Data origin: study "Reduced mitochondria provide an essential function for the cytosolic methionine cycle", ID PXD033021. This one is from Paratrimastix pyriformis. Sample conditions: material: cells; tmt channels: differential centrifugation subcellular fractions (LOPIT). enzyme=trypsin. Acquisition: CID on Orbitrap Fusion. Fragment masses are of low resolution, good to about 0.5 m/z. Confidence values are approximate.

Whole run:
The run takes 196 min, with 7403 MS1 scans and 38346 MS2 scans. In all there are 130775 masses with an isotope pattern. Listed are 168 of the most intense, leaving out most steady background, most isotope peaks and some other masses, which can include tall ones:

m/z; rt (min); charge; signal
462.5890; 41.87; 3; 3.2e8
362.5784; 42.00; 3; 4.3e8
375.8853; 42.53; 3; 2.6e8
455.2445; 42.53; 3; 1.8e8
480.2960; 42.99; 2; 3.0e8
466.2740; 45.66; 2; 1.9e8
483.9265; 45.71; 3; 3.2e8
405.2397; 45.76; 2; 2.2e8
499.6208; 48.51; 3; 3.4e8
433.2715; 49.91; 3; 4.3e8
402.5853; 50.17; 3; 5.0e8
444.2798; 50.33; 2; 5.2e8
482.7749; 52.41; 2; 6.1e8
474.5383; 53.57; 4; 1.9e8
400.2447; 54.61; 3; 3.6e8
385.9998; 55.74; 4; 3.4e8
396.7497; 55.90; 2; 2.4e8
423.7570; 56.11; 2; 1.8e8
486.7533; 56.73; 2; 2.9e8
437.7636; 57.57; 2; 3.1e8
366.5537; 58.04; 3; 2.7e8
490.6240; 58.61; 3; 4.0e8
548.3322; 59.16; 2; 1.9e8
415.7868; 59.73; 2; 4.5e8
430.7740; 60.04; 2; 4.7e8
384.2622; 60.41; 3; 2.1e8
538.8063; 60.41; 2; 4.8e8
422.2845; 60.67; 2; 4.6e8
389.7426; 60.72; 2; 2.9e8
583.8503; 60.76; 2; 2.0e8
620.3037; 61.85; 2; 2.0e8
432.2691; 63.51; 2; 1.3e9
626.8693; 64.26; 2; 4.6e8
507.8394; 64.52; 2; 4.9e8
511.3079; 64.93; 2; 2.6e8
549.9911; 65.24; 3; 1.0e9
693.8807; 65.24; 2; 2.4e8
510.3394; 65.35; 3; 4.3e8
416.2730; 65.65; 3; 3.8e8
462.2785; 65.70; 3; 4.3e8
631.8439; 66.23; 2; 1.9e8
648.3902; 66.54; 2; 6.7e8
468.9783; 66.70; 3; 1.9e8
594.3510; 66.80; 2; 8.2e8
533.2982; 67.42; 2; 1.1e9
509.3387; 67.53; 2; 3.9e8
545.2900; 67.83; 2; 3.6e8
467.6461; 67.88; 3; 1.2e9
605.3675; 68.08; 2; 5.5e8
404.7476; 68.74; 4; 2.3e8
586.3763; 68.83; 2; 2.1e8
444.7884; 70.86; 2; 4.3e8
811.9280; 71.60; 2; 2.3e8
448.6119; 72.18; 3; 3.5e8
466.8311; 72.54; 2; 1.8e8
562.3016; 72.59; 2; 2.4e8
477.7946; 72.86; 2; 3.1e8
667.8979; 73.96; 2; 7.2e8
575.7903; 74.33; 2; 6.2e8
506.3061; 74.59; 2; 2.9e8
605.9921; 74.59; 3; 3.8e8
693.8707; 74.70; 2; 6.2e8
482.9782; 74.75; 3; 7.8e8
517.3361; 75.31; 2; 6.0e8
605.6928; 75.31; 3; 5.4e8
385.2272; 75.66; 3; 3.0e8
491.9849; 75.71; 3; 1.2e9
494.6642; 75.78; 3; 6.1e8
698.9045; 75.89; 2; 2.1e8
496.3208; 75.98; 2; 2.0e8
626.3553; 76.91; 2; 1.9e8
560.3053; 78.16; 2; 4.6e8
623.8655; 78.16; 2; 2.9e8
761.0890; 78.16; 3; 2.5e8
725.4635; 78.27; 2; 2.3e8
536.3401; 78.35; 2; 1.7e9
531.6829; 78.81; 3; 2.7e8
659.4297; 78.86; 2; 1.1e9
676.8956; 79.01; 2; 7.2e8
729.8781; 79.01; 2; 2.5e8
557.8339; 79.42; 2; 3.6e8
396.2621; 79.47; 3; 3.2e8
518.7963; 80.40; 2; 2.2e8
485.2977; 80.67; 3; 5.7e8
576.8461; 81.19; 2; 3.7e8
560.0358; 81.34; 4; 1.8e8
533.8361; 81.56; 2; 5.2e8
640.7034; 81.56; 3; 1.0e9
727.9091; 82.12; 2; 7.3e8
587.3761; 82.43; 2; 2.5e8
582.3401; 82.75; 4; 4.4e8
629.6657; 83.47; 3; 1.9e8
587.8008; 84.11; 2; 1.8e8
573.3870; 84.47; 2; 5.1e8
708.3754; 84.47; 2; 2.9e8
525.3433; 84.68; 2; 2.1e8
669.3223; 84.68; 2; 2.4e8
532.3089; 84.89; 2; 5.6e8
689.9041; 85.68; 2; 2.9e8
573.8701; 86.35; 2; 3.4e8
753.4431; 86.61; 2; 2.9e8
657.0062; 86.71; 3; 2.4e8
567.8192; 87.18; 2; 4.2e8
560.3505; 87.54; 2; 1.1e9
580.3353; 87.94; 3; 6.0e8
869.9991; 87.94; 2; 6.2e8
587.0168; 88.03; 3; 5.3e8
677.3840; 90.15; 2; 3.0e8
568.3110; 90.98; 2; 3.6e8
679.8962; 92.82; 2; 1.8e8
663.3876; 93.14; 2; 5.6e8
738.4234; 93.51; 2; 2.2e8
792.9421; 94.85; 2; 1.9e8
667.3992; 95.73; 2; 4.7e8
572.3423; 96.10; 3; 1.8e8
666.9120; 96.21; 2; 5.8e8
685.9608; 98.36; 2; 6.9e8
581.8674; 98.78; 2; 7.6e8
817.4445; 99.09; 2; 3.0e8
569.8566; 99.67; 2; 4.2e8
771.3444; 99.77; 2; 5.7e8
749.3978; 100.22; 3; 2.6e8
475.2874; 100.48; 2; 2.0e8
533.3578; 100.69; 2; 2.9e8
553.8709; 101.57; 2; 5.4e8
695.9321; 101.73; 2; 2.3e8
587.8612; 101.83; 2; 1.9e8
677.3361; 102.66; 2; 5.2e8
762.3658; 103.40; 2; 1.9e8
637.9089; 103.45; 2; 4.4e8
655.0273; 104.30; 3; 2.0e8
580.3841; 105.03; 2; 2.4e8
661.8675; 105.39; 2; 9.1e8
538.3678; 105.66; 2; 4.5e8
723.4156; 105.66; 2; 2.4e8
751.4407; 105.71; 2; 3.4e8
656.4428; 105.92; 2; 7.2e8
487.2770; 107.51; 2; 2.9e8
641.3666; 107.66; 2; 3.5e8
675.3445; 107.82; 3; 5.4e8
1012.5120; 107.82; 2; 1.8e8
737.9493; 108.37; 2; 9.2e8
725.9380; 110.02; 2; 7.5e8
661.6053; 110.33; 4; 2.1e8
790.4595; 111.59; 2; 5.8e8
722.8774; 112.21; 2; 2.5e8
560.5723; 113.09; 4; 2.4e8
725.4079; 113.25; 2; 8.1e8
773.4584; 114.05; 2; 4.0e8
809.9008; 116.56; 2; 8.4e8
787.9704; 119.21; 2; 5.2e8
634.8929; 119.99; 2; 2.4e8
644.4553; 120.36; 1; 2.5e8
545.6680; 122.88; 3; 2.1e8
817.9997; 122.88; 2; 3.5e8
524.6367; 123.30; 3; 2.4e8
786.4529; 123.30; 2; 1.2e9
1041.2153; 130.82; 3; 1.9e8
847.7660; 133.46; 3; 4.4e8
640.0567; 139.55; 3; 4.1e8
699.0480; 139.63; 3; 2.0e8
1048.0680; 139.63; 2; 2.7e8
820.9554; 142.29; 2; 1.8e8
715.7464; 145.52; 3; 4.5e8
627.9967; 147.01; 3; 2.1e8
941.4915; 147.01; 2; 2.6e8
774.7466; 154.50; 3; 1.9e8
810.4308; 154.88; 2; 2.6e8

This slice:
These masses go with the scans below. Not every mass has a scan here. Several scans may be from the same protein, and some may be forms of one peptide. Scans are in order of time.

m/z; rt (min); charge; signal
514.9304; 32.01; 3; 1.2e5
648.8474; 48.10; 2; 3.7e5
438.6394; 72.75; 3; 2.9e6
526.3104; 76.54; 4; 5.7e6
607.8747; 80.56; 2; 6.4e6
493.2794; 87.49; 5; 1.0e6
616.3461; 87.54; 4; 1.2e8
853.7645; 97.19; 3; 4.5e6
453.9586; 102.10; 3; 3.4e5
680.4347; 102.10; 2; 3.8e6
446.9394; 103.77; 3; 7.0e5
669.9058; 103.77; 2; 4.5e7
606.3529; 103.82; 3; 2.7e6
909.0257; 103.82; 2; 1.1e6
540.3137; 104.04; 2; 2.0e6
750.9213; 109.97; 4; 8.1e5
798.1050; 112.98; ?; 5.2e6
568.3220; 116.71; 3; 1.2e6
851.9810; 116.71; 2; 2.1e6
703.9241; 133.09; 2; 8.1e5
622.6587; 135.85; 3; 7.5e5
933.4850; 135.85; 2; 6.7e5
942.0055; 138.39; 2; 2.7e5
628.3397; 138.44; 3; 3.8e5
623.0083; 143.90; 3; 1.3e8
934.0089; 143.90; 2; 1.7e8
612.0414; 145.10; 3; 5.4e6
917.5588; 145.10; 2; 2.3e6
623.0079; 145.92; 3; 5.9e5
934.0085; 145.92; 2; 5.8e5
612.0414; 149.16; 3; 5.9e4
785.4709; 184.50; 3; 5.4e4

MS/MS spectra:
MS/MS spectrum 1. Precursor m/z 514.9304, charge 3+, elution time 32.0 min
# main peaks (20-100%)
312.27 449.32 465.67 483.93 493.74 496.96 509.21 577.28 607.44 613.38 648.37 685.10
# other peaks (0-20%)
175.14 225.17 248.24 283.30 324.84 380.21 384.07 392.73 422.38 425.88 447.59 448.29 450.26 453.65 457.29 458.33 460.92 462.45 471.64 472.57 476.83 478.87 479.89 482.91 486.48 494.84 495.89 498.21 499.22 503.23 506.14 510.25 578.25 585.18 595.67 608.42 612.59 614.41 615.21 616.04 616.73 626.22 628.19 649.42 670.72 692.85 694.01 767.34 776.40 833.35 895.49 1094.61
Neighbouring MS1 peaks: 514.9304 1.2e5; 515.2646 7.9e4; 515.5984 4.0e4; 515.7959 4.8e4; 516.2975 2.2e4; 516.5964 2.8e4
Fragment ions: y1 +R = 175.14; y2 +H = 312.27; y3 +H = 449.32; y3^2 = 225.17; y4 +Q = 577.28; y5 +A = 648.37; y5^2 = 324.84; y6 +Q = 776.40; y7 +G = 833.35; y8^2 +P = 465.67; b3 +(tmt)-YGY = 613.38; b5 +PG = 767.34; b6 +Q = 895.49; b6^2 = 448.29; b7^2 +A = 483.93; b8 +Q = 1094.61; b9^2 +H = 616.73; b10^2 +H = 685.10; b9-H2O^2 = 607.44; a2 = 422.38; precursor-H2O^3 = 509.21; y4 13C = 578.25; b3 13C = 614.41; y5 13C = 649.42
Peptide: (tmt)-YGYPGQAQHHR (confident)
Protein: Hemerythrin (PAPYR_4206, A0ABQ8UKS8)

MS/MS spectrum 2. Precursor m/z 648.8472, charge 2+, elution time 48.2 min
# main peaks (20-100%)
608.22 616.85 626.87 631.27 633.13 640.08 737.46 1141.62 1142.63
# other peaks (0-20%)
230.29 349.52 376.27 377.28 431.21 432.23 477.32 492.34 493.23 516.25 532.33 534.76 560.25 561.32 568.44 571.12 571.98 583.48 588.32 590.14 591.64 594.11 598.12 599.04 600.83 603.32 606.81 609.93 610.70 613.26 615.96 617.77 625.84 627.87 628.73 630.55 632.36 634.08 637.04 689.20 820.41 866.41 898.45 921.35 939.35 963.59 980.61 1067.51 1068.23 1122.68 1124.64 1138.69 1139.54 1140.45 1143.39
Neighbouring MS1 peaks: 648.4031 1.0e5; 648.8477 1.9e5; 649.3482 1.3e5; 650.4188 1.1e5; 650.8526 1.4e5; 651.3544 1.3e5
Fragment ions: y1 +K(tmt) = 376.27; y2 +T = 477.32; y3 +M = 608.22; y4 +E = 737.46; y5 +E = 866.41; y6 +N = 980.61; b2 +(tmt)-SN = 431.21; b3 +E = 560.25; b4 +E = 689.20; b5 +M = 820.41; b6 +T = 921.35; y6-NH3 = 963.59; a3 = 532.33; precursor-H2O^2 = 640.08; b3 13C = 561.32
Peptide: (tmt)-SNEEMTK(tmt) (confident)
Protein: 60S ribosomal protein L10a (PAPYR_5675, A0ABQ8UKK6)

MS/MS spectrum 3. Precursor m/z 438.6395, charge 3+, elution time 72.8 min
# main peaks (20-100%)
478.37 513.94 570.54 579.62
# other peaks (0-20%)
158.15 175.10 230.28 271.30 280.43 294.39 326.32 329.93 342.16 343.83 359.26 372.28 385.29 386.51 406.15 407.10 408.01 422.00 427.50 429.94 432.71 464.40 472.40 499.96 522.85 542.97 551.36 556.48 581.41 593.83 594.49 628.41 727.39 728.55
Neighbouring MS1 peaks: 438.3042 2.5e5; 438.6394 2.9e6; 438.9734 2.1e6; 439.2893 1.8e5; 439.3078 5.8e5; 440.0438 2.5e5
Fragment ions: y1 +R = 175.10; y5^2 = 422.00; b4^2 = 464.40; b5^2 +V = 513.94; y1-NH3 = 158.15; b6^2 or b3 = 570.54; precursor-H2O^3 = 432.71
Peptide: (tmt)-LQVK(tmt)VLR (likely)
Protein: diphosphoinositol-pentakisphosphate 1-kinase (PAPYR_3473, A0ABQ8UMM9), if the peptide is right

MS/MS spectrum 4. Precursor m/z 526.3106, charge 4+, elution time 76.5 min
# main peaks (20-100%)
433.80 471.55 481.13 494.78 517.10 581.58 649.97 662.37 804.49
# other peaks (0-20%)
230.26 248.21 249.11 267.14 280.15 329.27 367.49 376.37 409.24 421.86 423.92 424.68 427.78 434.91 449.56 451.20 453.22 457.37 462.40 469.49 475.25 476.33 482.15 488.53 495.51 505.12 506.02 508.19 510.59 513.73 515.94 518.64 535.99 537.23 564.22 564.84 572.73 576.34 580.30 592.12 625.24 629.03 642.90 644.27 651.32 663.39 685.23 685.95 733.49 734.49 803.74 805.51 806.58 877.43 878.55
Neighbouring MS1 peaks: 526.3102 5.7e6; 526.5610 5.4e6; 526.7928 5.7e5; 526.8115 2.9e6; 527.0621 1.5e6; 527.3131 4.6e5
Fragment ions: y3^2 +IK(tmt)K(tmt) = 423.92; y4^2 +E = 488.53; y5^2 +G = 517.10; y6^2 +E = 581.58; y7^2 +H = 649.97; y7^3 = 433.80; y8^3 +A = 457.37; y9^3 +A = 481.13; b4 = 662.37; b6 +AA = 804.49; b7^2 +H = 471.55; b8^2 +E = 535.99; b9^2 +G = 564.22; b10^2 +E = 629.03; y6-H2O^2 or y6-NH3^2 = 572.73; y2 or b5 = 733.49; b4 13C = 663.39; b6 13C = 805.51
Peptide: (tmt)-VFADAAHEGEIK(tmt)K(tmt) (confident)
Protein: 60S ribosomal protein L10a (PAPYR_5675, A0ABQ8UKK6)

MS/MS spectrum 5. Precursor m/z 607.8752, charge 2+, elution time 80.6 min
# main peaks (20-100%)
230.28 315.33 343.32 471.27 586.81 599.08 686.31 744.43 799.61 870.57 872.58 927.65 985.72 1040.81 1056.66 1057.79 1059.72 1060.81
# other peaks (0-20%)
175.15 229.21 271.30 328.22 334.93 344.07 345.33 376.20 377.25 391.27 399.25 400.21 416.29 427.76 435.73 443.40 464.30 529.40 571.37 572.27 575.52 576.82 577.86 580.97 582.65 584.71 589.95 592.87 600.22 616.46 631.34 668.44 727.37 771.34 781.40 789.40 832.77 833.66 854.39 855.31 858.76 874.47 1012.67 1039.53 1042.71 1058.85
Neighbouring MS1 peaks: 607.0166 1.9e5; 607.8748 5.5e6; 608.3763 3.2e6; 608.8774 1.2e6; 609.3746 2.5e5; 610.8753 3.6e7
Fragment ions: y1 +R = 175.15; y3 +GI = 345.33; y4 +A = 416.29; y5 +I = 529.40; y6 +S = 616.46; y7 +Q = 744.43; y8 +Q = 872.58; b1 +(tmt)-L = 343.32; b2 +Q = 471.27; b4 +QS = 686.31; b5 +I = 799.61; b6 +A = 870.57; b7 +G = 927.65; b8 +I = 1040.81; y2-NH3 = 271.30; y3-NH3 = 328.22; y4-NH3 = 399.25; y7-NH3 = 727.37; y8-H2O = 854.39; b4-H2O = 668.44; b5-H2O = 781.40; a1 = 315.33; a2 = 443.40; a3 = 571.37; a8 = 1012.67; precursor-H2O^2 = 599.08; y4-NH3 13C = 400.21
Peptide: (tmt)-LQQSIAGIR (confident)
Protein: 60S ribosomal protein L10a (PAPYR_5675, A0ABQ8UKK6)

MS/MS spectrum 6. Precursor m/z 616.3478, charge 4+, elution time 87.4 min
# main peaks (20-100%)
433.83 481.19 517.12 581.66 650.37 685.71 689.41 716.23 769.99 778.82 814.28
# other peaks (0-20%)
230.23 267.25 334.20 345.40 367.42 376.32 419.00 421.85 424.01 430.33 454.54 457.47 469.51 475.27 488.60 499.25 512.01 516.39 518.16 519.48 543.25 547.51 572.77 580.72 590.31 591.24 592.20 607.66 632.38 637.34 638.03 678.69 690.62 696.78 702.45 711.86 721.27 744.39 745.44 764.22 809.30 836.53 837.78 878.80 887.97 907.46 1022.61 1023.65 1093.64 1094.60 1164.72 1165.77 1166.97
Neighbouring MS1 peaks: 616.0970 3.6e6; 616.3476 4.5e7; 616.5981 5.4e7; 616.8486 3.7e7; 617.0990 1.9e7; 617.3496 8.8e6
Compared with scan 4, this peptide measures about 360.15 Da heavier. Shared peaks include that scan's y3^2, y5^2, y6^2, y7^2, y8^3 and y9^3. Shifted by that mass, divided by the ion's charge: scan 4's b4 to 1022.61 (b7 here), b6 to 1164.72 (b9 here), b8^2 to 716.23 (b11^2 here), b9^2 to 744.39 (b12^2 here).
Fragment ions: y1 +K(tmt) = 376.32; y2^2 +K(tmt) = 367.42; y3^2 +I = 424.01; y5^2 +GE = 517.12; y6^2 +E = 581.66; y7^2 +H = 650.37; y8^2 +A = 685.71; y8^3 = 457.47; y9^2 +A = 721.27; y9^3 = 481.19; y10^2 +D = 778.82; y10^3 = 519.48; y11^2 +A = 814.28; y12^2 +F = 887.97; y12^3 = 592.20; b2 +(tmt)-TV = 430.33; b3 +C(cam) = 590.31; b4 +V = 689.41; b5 +F = 836.53; b5^2 = 419.00; b6 +A = 907.46; b6^2 = 454.54; b7 +D = 1022.61; b8 +A = 1093.64; b8^2 = 547.51; b9 +A = 1164.72; b11^2 +HE = 716.23; b12^2 +G = 744.39; b3 13C = 591.24; b7 13C = 1023.65; b8 13C = 1094.60; b9 13C = 1165.77
Peptide: (tmt)-TVC(cam)VFADAAHEGEIK(tmt)K(tmt) (confident)
Protein: 60S ribosomal protein L10a (PAPYR_5675, A0ABQ8UKK6)

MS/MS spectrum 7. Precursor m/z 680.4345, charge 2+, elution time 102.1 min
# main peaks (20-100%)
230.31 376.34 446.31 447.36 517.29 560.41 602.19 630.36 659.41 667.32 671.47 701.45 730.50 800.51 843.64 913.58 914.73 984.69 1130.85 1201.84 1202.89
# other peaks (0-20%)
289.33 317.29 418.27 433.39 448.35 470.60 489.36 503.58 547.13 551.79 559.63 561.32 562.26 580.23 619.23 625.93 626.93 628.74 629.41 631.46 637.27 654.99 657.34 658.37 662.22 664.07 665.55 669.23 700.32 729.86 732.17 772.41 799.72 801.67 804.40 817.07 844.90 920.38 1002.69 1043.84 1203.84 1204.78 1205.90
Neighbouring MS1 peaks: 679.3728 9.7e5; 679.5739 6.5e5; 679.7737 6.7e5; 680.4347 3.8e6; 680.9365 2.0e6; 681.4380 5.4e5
Fragment ions: y1 +K(tmt) = 376.34; y2 +A = 447.36; y3 +L = 560.41; y4 +V = 659.41; y5 +A = 730.50; y6 +L = 843.64; y8 +EA = 1043.84; b1 +(tmt)-S = 317.29; b2 +E = 446.31; b3 +A = 517.29; b4 +L = 630.36; b5 +A = 701.45; b6 +V = 800.51; b7 +L = 913.58; b8 +A = 984.69; a1 = 289.33; a2 = 418.27; a3 = 489.36; precursor-H2O^2 = 671.47; y2 13C = 448.35; y3 13C = 561.32; b4 13C = 631.46; b6 13C = 801.67
Peptide: (tmt)-SEALAVLAK(tmt) (confident)
Protein: tetrahydrofolate synthase (PAPYR_1465, A0ABQ8UTY6)

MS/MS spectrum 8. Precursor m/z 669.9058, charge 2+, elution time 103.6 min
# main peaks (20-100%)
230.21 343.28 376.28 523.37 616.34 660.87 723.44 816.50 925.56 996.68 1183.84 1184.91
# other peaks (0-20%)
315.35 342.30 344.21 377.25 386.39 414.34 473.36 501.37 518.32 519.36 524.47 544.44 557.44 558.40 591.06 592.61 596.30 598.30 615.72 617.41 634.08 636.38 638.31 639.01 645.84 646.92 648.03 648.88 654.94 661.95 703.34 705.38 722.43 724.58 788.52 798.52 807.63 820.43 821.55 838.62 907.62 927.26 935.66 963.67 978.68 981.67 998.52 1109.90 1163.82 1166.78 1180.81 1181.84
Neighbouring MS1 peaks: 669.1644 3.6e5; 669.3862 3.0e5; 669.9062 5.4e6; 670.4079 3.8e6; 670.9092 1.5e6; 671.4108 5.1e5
Fragment ions: y1 +K(tmt) = 376.28; y2 +F = 523.37; y3 +L = 636.38; y4 +S = 723.44; y5 +D = 838.62; y6 +S = 925.56; y7 +A = 996.68; b1 +(tmt)-L = 343.28; b2 +A = 414.34; b3 +S = 501.37; b4 +D = 616.34; b5 +S = 703.34; b6 +L = 816.50; b7 +F = 963.67; y5-H2O = 820.43; b6-H2O = 798.52; a1 = 315.35; a2 = 386.39; a3 = 473.36; a6 = 788.52; a7 = 935.66; precursor-H2O^2 = 660.87; y1 13C = 377.25; y2 13C = 524.47; b4 13C = 617.41; y4 13C = 724.58
Peptide: (tmt)-LASDSLFK(tmt) (confident)
Protein: 60S ribosomal protein L10a (PAPYR_5675, A0ABQ8UKK6)

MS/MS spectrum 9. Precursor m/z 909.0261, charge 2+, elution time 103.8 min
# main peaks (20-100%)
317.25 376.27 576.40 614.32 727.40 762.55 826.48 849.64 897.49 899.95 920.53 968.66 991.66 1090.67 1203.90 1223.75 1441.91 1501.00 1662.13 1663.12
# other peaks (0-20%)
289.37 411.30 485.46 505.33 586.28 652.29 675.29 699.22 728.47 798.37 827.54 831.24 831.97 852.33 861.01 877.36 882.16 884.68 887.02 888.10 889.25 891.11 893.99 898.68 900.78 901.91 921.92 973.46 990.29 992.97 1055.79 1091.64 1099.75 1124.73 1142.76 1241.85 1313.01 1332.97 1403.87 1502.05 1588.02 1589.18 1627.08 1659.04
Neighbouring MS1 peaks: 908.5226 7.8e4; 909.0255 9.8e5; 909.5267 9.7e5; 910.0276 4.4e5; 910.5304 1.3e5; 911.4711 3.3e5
Fragment ions: y1 +K(tmt) = 376.27; y2 +E = 505.33; y3 +A = 576.40; y4 +V = 675.29; y5 +S = 762.55; y6 +S = 849.64; y7 +A = 920.53; y8 +A = 991.66; y9 +V = 1090.67; y10 +L = 1203.90; y11 +E = 1332.97; y12 +A = 1403.87; y13 +P = 1501.00; b1 +(tmt)-S = 317.25; b3 +PA = 485.46; b4 +E = 614.32; b5 +L = 727.40; b6 +V = 826.48; b7 +A = 897.49; b8 +A = 968.66; b9 +S = 1055.79; b10 +S = 1142.76; b11 +V = 1241.85; b12 +A = 1313.01; b13 +E = 1441.91; y8-H2O = 973.46; b10-H2O = 1124.73; b11-H2O = 1223.75; a1 = 289.37; a4 = 586.28; precursor-H2O^2 = 899.95; b5 13C = 728.47; b6 13C = 827.54; b7 13C = 898.68; y9 13C = 1091.64; y13 13C = 1502.05
Peptide: (tmt)-SPAELVAASSVAEK(tmt) (confident)
Protein: Uncharacterized protein (PAPYR_3925, A0ABQ8UNJ8)

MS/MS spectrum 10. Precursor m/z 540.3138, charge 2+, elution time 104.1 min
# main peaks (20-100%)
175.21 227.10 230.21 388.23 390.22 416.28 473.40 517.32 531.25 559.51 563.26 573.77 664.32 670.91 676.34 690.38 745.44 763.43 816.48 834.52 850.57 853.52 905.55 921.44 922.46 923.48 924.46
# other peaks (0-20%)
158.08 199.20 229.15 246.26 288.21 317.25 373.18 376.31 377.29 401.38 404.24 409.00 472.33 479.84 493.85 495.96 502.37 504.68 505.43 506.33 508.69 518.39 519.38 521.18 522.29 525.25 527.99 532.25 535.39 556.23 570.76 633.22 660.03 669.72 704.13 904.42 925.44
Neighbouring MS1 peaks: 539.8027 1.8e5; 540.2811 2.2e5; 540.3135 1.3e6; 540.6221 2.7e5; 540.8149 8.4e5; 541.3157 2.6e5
Fragment ions: y1 +R = 175.21; y2 +A = 246.26; y3 +A = 317.25; y4 +S = 404.24; y5 +L = 517.32; y6 +F = 664.32; b1 +(tmt)-W = 416.28; b2 +F = 563.26; b3 +L = 676.34; b4 +S = 763.43; b5 +A = 834.52; b6 +A = 905.55; y1-NH3 = 158.08; y2-NH3 = 229.15; b4-H2O = 745.44; b5-H2O = 816.48; a1 = 388.23; a2 = 535.39; precursor-H2O^2 = 531.25; y5 13C = 518.39
Peptide: (tmt)-WFLSAAR (confident)
Protein: tetrahydrofolate synthase (PAPYR_1465, A0ABQ8UTY6)

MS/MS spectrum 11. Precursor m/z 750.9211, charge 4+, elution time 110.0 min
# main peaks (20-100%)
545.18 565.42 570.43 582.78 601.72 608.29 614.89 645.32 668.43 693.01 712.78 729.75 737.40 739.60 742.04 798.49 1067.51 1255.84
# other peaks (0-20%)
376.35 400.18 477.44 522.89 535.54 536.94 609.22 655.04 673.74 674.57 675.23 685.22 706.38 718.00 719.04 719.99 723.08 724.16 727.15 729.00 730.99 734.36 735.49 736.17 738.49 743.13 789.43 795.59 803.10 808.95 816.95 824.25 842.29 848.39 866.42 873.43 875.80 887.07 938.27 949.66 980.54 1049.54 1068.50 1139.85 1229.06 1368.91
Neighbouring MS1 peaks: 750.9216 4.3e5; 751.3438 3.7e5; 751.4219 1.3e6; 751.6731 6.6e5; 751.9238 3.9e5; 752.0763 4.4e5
Relative to scan 2, this peptide measures about 1703.98 Da heavier. Recurring here: that scan's y1, y2, y3, y4, y5 and y6.
Fragment ions: y1 +K(tmt) = 376.35; y2 +T = 477.44; y3 +M = 608.29; y4 +E = 737.40; y5 +E = 866.42; y6 +N = 980.54; y7 +S = 1067.51; y14^2 = 887.07; b3^2 +(tmt)-K(tmt)VL = 400.18; b5^2 +C(cam)L = 536.94; b6^2 +G = 565.42; b7^2 +V = 614.89; b11^2 = 816.95; b11^3 = 545.18; b12^2 +L = 873.43; b13^3 +G = 601.72; b18^3 = 798.49; y5-H2O = 848.39; y7-H2O = 1049.54; b2-H2O = 668.43; b10-H2O^2 = 739.60; b16^3 or b9^2 = 712.78; y3 13C = 609.22; y4 13C = 738.49; y7 13C = 1068.50
Peptide: (tmt)-K(tmt)VLC(cam)LGVPVAHLGMSNEEMTK(tmt) (confident)
Protein: 60S ribosomal protein L10a (PAPYR_5675, A0ABQ8UKK6)

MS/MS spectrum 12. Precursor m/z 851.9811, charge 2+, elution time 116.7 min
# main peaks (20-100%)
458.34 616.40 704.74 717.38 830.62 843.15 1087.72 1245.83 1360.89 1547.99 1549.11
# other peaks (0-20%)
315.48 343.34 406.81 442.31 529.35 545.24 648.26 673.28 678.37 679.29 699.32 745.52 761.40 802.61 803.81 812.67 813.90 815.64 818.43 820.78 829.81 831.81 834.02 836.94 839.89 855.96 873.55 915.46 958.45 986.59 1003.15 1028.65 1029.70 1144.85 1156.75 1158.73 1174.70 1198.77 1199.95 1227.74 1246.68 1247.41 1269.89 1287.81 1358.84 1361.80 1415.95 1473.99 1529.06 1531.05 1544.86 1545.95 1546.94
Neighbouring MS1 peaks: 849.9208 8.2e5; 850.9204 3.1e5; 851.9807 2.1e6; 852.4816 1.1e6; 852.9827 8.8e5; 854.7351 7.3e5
Compared with scan 5, the neutral mass is about 488.21 Da heavier. Recurring here: scan 5's b1 and y5. Moved by the same mass: scan 5's b4 to 1174.70 (b9 here), b5 to 1287.81 (b10 here), b6 to 1358.84 (b11 here), b7 to 1415.95 (b12 here), b8 to 1529.06 (b13 here).
Fragment ions: y5 = 529.35; y7 +Q(deam)S = 745.52; y8 +Q = 873.55; y9 +L = 986.59; y10 +T = 1087.72; y11 +A = 1158.73; y12 +S = 1245.83; y13 +D = 1360.89; b1 +(tmt)-I = 343.34; b2 +D = 458.34; b3 +S = 545.24; b5 +AT = 717.38; b6 +L = 830.62; b7 +Q = 958.45; b9 +Q(deam)S = 1174.70; b10 +I = 1287.81; b11 +A = 1358.84; b12 +G = 1415.95; b13 +I = 1529.06; y12-H2O = 1227.74; b5-H2O = 699.32; b6-H2O = 812.67; b9-H2O = 1156.75; b10-H2O = 1269.89; a1 = 315.48; a6 = 802.61; y6 or b4 = 616.40; precursor-H2O^2 = 843.15; b6 13C = 831.81; y12 13C = 1246.68; y13 13C = 1361.80
Peptide: (tmt)-IDSATLQQ(deam)SIAGIR (probable)
Protein: 60S ribosomal protein L10a (PAPYR_5675, A0ABQ8UKK6)

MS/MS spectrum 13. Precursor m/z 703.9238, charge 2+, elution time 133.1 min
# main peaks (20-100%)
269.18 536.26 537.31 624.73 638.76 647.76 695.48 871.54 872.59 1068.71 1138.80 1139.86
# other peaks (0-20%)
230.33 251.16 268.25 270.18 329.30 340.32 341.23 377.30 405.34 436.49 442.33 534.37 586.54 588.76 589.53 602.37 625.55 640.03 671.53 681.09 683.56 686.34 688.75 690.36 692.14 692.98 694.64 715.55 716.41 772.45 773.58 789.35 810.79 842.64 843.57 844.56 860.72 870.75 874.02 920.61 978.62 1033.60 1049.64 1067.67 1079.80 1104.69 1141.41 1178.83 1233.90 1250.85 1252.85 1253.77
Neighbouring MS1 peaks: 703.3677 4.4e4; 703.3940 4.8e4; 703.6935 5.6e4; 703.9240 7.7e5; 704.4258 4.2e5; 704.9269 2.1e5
Fragment ions: y2 +HL = 269.18; y3 +A = 340.32; y5 +PV = 536.26; b1 +(tmt)-V = 329.30; b2 +L = 442.33; b3 +C(cam) = 602.37; b4 +L = 715.55; b5 +G = 772.45; b6 +V = 871.54; b8 +PV = 1067.67; b9 +A = 1138.80; b10^2 +H = 638.76; y2-H2O = 251.16; b8-H2O = 1049.64; a6 = 843.57
Peptide: (tmt)-VLC(cam)LGVPVAHL (confident)
Protein: 60S ribosomal protein L10a (PAPYR_5675, A0ABQ8UKK6)

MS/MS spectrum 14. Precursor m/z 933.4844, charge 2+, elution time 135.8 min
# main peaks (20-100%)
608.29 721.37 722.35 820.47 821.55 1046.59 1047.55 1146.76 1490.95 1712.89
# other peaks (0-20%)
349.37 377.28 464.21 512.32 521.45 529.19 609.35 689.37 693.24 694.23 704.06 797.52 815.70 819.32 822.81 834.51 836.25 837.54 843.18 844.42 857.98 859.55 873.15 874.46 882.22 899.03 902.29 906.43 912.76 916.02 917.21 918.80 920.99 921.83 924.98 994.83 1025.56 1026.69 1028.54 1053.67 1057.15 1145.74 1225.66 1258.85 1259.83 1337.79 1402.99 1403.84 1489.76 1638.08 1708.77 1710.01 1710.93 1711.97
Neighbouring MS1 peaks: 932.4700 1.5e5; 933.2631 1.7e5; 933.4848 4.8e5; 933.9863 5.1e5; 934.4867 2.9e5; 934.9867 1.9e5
Fragment ions: y4 = 529.19; y5 +C(cam) = 689.37; y6 +F = 836.25; y8 +LP = 1046.59; y9 +V = 1145.74; y10 +I = 1258.85; y12 +GS = 1402.99; y13 +S = 1489.76; b1 +(tmt)-F = 377.28; b2 +S = 464.21; b3 +G = 521.45; b4 +S = 608.29; b5 +I = 721.37; b6 +V = 820.47; b10 = 1337.79; y4-NH3 = 512.32; y6-NH3 = 819.32; y8-H2O = 1028.54; a1 = 349.37; b6 13C = 821.55; y12 13C = 1403.84
Peptide: (tmt)-FSGSIVLPFC(cam)PC(cam)PR (confident)
Protein: 60S ribosomal protein L10a (PAPYR_5675, A0ABQ8UKK6)

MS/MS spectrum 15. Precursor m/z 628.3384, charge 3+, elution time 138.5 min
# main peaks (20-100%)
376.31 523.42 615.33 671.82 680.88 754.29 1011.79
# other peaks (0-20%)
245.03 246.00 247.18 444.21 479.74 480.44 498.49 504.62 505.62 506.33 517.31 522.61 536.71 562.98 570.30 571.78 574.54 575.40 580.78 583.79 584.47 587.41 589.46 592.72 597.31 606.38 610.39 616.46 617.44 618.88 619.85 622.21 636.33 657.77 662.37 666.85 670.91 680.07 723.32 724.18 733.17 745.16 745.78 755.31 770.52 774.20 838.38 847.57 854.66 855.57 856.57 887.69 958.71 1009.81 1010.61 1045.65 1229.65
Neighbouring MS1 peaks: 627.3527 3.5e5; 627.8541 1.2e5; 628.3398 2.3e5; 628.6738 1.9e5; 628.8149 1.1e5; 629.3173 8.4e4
Compared with scan 8, the neutral mass is about 544.20 Da heavier. The peaks in common include that scan's y1 and y2. Shifted by that mass: that scan's b1 to 887.69 (b5 here), b2 to 958.71 (b6 here), b3 to 1045.65 (b7 here).
Fragment ions: y1 +K(tmt) = 376.31; y2 +F = 523.42; b2 +(tmt)-YS = 480.44; b5 +M(ox)FL = 887.69; b6 +A = 958.71; b6^2 = 479.74; b7 +S = 1045.65; b10^2 +DSL = 680.88; b11^2 +F = 754.29; b9-H2O = 1229.65; b9-H2O^2 = 615.33; b10-H2O^2 = 671.82
Peptide: (tmt)-YSM(ox)FLASDSLFK(tmt) (confident)
Protein: 60S ribosomal protein L10a (PAPYR_5675, A0ABQ8UKK6)

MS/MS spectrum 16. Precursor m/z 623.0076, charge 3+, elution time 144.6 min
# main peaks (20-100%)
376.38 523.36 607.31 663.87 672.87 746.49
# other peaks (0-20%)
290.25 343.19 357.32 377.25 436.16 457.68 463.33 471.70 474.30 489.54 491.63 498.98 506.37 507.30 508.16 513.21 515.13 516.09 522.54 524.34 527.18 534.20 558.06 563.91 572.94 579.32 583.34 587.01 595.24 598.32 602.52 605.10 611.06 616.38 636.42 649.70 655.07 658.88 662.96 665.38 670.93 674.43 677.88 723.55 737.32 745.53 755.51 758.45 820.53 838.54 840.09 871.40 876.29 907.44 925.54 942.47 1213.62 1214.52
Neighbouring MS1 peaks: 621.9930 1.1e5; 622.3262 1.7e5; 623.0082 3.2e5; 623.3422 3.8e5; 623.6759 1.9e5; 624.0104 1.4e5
Relative to scan 15, this peptide measures about 15.99 Da lighter. Recurring here: scan 15's y1 and y2. Moved by the same mass, divided by the ion's charge: that scan's b5 to 871.40, b6 to 942.47, b6^2 to 471.70, b10^2 to 672.87, b11^2 to 746.49.
Fragment ions: y1 +K(tmt) = 376.38; y2 +F = 523.36; y3 +L = 636.42; y4 +S = 723.55; b3 +(tmt)-YSM = 611.06; b4 +F = 758.45; b5 +L = 871.40; b6 +A = 942.47; b6^2 = 471.70; b8^2 +SD = 572.94; b9^2 +S = 616.38; b10^2 +L = 672.87; b11^2 +F = 746.49; b8-H2O^2 = 563.91; b9-H2O = 1213.62; b9-H2O^2 = 607.31; b10-H2O^2 = 663.87; b11-H2O^2 = 737.32; y1 13C = 377.25; y2 13C = 524.34; b9-H2O 13C = 1214.52
Peptide: (tmt)-YSMFLASDSLFK(tmt) (confident)
Protein: 60S ribosomal protein L10a (PAPYR_5675, A0ABQ8UKK6)

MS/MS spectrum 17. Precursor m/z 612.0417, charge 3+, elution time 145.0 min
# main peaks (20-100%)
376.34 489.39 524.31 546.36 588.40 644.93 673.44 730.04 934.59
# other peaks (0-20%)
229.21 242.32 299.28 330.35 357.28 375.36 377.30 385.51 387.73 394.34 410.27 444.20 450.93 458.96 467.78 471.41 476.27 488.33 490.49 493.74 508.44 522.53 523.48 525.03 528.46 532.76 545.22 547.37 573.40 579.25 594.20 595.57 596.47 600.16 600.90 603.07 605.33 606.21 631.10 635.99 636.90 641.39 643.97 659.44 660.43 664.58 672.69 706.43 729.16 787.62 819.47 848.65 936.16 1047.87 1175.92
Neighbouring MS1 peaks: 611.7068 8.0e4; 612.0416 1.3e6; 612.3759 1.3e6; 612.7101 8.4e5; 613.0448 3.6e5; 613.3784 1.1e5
Fragment ions: y1 +K(tmt) = 376.34; y2 +L = 489.39; y3 +G = 546.36; y4 +I = 659.44; y4^2 = 330.35; y5 +Q = 787.62; y5^2 = 394.34; b1 +(tmt)-F = 377.30; b3 +VE = 605.33; b4 +T = 706.43; b5 +I = 819.47; b6 +D = 934.59; b6^2 = 467.78; b7^2 +L = 524.31; b8^2 +Q = 588.40; b9^2 +I = 644.93; b10^2 +G = 673.44; y2-H2O = 471.41; y3-H2O = 528.46; b9-H2O^2 = 635.99; b10-H2O^2 = 664.58; y2 13C = 490.49; y3 13C = 547.37; y4 13C = 660.43
Peptide: (tmt)-FVETIDLQIGLK(tmt) (confident)
Protein: 60S ribosomal protein L10a (PAPYR_5675, A0ABQ8UKK6)

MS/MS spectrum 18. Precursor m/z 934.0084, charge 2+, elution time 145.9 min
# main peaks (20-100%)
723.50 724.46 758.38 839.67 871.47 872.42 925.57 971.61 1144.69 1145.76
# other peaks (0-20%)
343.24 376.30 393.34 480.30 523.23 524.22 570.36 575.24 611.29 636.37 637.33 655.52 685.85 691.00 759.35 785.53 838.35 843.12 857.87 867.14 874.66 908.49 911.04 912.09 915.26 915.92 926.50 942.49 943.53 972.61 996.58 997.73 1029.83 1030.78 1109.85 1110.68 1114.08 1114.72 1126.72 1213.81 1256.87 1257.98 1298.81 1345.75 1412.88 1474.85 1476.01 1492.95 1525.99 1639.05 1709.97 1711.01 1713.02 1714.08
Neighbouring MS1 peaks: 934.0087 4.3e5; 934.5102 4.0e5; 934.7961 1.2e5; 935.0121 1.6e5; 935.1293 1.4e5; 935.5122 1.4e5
The same neutral mass as scan 16, at another charge. The peaks in common include scan 16's b3, b4, b5, b6, y1, y2, y3 and y4.
Fragment ions: y1 +K(tmt) = 376.30; y2 +F = 523.23; y3 +L = 636.37; y4 +S = 723.50; y6 +SD = 925.57; y7 +A = 996.58; y8 +L = 1109.85; y9 +F = 1256.87; y11 +SM = 1474.85; b1 +(tmt)-Y = 393.34; b2 +S = 480.30; b3 +M = 611.29; b4 +F = 758.38; b5 +L = 871.47; b6 +A = 942.49; b8 +SD = 1144.69; y6-NH3 = 908.49; y4 13C = 724.46; b4 13C = 759.35; y6 13C = 926.50; y8 13C = 1110.68; y9 13C = 1257.98
Peptide: (tmt)-YSMFLASDSLFK(tmt) (confident)
Protein: 60S ribosomal protein L10a (PAPYR_5675, A0ABQ8UKK6)

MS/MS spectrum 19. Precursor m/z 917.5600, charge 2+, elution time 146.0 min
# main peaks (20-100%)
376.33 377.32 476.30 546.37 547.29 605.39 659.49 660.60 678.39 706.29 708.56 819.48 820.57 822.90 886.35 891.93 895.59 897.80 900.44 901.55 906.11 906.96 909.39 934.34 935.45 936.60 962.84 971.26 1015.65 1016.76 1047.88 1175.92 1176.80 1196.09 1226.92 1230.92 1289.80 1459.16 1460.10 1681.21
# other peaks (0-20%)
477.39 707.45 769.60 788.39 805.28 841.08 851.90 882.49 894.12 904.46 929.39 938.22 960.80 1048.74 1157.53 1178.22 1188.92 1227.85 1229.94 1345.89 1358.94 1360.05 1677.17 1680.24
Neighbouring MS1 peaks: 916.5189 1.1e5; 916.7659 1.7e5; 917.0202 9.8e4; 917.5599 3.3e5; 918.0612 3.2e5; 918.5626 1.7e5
The same neutral mass as scan 17, at another charge. The peaks in common include scan 17's b3, b4, b5, y1, y3 and y4.
Fragment ions: y1 +K(tmt) = 376.33; y3 +GL = 546.37; y4 +I = 659.49; y6 +LQ = 900.44; y7 +D = 1015.65; y10 +ETI = 1358.94; b2 +(tmt)-FV = 476.30; b3 +E = 605.39; b4 +T = 706.29; b5 +I = 819.48; b10 = 1345.89; y5-H2O = 769.60; a4 = 678.39; precursor-NH3^2 = 909.39; y3 13C = 547.29; b4 13C = 707.45; b5 13C = 820.57; y10 13C = 1360.05
Peptide: (tmt)-FVETIDLQIGLK(tmt) (confident)
Protein: 60S ribosomal protein L10a (PAPYR_5675, A0ABQ8UKK6)

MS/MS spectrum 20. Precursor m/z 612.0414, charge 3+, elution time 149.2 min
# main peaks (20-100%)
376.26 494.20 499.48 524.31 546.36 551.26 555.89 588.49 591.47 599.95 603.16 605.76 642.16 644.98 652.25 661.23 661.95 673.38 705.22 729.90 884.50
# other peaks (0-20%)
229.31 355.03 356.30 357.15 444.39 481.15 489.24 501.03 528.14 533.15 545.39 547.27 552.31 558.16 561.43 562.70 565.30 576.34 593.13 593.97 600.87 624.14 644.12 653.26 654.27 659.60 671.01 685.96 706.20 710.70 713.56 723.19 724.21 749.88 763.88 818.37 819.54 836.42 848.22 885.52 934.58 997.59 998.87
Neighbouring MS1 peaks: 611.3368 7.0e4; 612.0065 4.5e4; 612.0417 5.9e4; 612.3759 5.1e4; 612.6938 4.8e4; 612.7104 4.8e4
The same precursor as scan 17, but 4 min later. Shared peaks include that scan's b7^2, b8^2, b9^2, b10^2, y1, y2, y3 and y4.
Fragment ions: y1 +K(tmt) = 376.26; y2 +L = 489.24; y3 +G = 546.36; y4 +I = 659.60; y8^2 = 565.30; b5 = 819.54; b6 +D = 934.58; b7^2 +L = 524.31; b8^2 +Q = 588.49; b9^2 +I = 644.98; b10^2 +G = 673.38; b11^2 or y11^2 = 729.90; y3 13C = 547.27
Peptide: (tmt)-FVETIDLQIGLK(tmt) (confident)
Protein: 60S ribosomal protein L10a (PAPYR_5675, A0ABQ8UKK6)

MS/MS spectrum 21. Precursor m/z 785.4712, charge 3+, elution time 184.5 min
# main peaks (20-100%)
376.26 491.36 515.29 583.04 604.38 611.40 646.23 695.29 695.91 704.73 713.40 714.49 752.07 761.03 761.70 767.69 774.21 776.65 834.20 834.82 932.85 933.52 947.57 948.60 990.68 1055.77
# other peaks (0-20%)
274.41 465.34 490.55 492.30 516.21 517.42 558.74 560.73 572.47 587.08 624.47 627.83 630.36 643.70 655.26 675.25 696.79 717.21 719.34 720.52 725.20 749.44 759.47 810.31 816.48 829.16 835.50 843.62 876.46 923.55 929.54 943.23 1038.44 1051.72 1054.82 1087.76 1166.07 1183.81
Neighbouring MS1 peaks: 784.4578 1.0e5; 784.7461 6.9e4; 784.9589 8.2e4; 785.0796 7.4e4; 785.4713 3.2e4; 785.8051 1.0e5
Fragment ions: y1 +K(tmt) = 376.26; y2 +D = 491.36; y3 +I = 604.38; y4 +D = 719.34; y5 +D = 834.20; y6 +L = 947.57; b5 = 713.40; b9 = 1051.72; b10^2 +L = 583.04; b11^2 +G = 611.40; b12^2 +S = 655.26; b13^2 +V = 704.73; b14^2 +L = 761.03; b17^2 +DDI = 932.85; y5-H2O = 816.48; y6-H2O = 929.54; b12-H2O^2 = 646.23; b14-H2O^2 = 752.07; b17-H2O^2 = 923.55; y2 13C = 492.30; b5 13C = 714.49; y6 13C = 948.60
Peptide: (tmt)-IGSLIAGPLLGSVLDDIDK(tmt) (probable)
Protein: diphosphoinositol-pentakisphosphate 1-kinase (PAPYR_3473, A0ABQ8UMM9)

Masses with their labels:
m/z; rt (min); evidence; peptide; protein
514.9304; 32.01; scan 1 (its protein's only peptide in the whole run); (tmt)-YGYPGQAQHHR; Hemerythrin (A0ABQ8UKS8) (rests on one peptide)
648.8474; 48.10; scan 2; (tmt)-SNEEMTK(tmt); 60S ribosomal protein L10a (A0ABQ8UKK6)
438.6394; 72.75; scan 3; (tmt)-LQVK(tmt)VLR (uncertain); diphosphoinositol-pentakisphosphate 1-kinase (A0ABQ8UMM9), if the peptide is right
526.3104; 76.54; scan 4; (tmt)-VFADAAHEGEIK(tmt)K(tmt); 60S ribosomal protein L10a (A0ABQ8UKK6)
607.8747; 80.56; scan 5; (tmt)-LQQSIAGIR; 60S ribosomal protein L10a (A0ABQ8UKK6)
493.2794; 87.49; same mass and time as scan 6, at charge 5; (tmt)-TVC(cam)VFADAAHEGEIK(tmt)K(tmt); 60S ribosomal protein L10a (A0ABQ8UKK6)
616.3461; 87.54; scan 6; (tmt)-TVC(cam)VFADAAHEGEIK(tmt)K(tmt); 60S ribosomal protein L10a (A0ABQ8UKK6)
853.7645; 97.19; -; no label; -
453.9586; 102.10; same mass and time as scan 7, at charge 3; (tmt)-SEALAVLAK(tmt); tetrahydrofolate synthase (A0ABQ8UTY6)
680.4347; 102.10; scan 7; (tmt)-SEALAVLAK(tmt); tetrahydrofolate synthase (A0ABQ8UTY6)
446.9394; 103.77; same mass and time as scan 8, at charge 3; (tmt)-LASDSLFK(tmt); 60S ribosomal protein L10a (A0ABQ8UKK6)
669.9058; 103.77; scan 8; (tmt)-LASDSLFK(tmt); 60S ribosomal protein L10a (A0ABQ8UKK6)
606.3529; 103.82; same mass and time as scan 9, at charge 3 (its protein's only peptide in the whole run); (tmt)-SPAELVAASSVAEK(tmt); Uncharacterized protein (A0ABQ8UNJ8) (rests on one peptide)
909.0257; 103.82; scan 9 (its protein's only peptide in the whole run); (tmt)-SPAELVAASSVAEK(tmt); Uncharacterized protein (A0ABQ8UNJ8) (rests on one peptide)
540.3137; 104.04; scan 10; (tmt)-WFLSAAR; tetrahydrofolate synthase (A0ABQ8UTY6)
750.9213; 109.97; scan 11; (tmt)-K(tmt)VLC(cam)LGVPVAHLGMSNEEMTK(tmt); 60S ribosomal protein L10a (A0ABQ8UKK6)
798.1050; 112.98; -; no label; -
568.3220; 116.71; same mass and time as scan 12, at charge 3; (tmt)-IDSATLQQ(deam)SIAGIR; 60S ribosomal protein L10a (A0ABQ8UKK6)
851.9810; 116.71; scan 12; (tmt)-IDSATLQQ(deam)SIAGIR; 60S ribosomal protein L10a (A0ABQ8UKK6)
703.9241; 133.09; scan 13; (tmt)-VLC(cam)LGVPVAHL; 60S ribosomal protein L10a (A0ABQ8UKK6)
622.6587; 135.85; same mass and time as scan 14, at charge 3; (tmt)-FSGSIVLPFC(cam)PC(cam)PR; 60S ribosomal protein L10a (A0ABQ8UKK6)
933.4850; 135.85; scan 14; (tmt)-FSGSIVLPFC(cam)PC(cam)PR; 60S ribosomal protein L10a (A0ABQ8UKK6)
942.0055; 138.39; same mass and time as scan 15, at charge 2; (tmt)-YSM(ox)FLASDSLFK(tmt); 60S ribosomal protein L10a (A0ABQ8UKK6)
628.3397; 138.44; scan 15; (tmt)-YSM(ox)FLASDSLFK(tmt); 60S ribosomal protein L10a (A0ABQ8UKK6)
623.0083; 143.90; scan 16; (tmt)-YSMFLASDSLFK(tmt); 60S ribosomal protein L10a (A0ABQ8UKK6)
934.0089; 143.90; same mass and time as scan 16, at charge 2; (tmt)-YSMFLASDSLFK(tmt); 60S ribosomal protein L10a (A0ABQ8UKK6)
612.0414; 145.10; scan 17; (tmt)-FVETIDLQIGLK(tmt); 60S ribosomal protein L10a (A0ABQ8UKK6)
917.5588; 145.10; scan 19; (tmt)-FVETIDLQIGLK(tmt); 60S ribosomal protein L10a (A0ABQ8UKK6)
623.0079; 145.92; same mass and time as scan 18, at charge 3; (tmt)-YSMFLASDSLFK(tmt); 60S ribosomal protein L10a (A0ABQ8UKK6)
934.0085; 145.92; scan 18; (tmt)-YSMFLASDSLFK(tmt); 60S ribosomal protein L10a (A0ABQ8UKK6)
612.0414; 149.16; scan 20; (tmt)-FVETIDLQIGLK(tmt); 60S ribosomal protein L10a (A0ABQ8UKK6)
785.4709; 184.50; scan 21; (tmt)-IGSLIAGPLLGSVLDDIDK(tmt); diphosphoinositol-pentakisphosphate 1-kinase (A0ABQ8UMM9)

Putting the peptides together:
- Scans 2, 4, 5, 6, 8, 11, 12, 13, 14, 15, 16, 17, 18, 19 and 20: 11 peptides of 60S ribosomal protein L10a (PAPYR_5675, A0ABQ8UKK6). These scans cover residues 4-17, 27-38, 48-61, 63-78, 111-122 and 165-185 of its 221 residues.
- Scans 7 and 10: 2 peptides of tetrahydrofolate synthase (PAPYR_1465, A0ABQ8UTY6). These scans cover residues 214-222 and 461-467 of its 601 residues.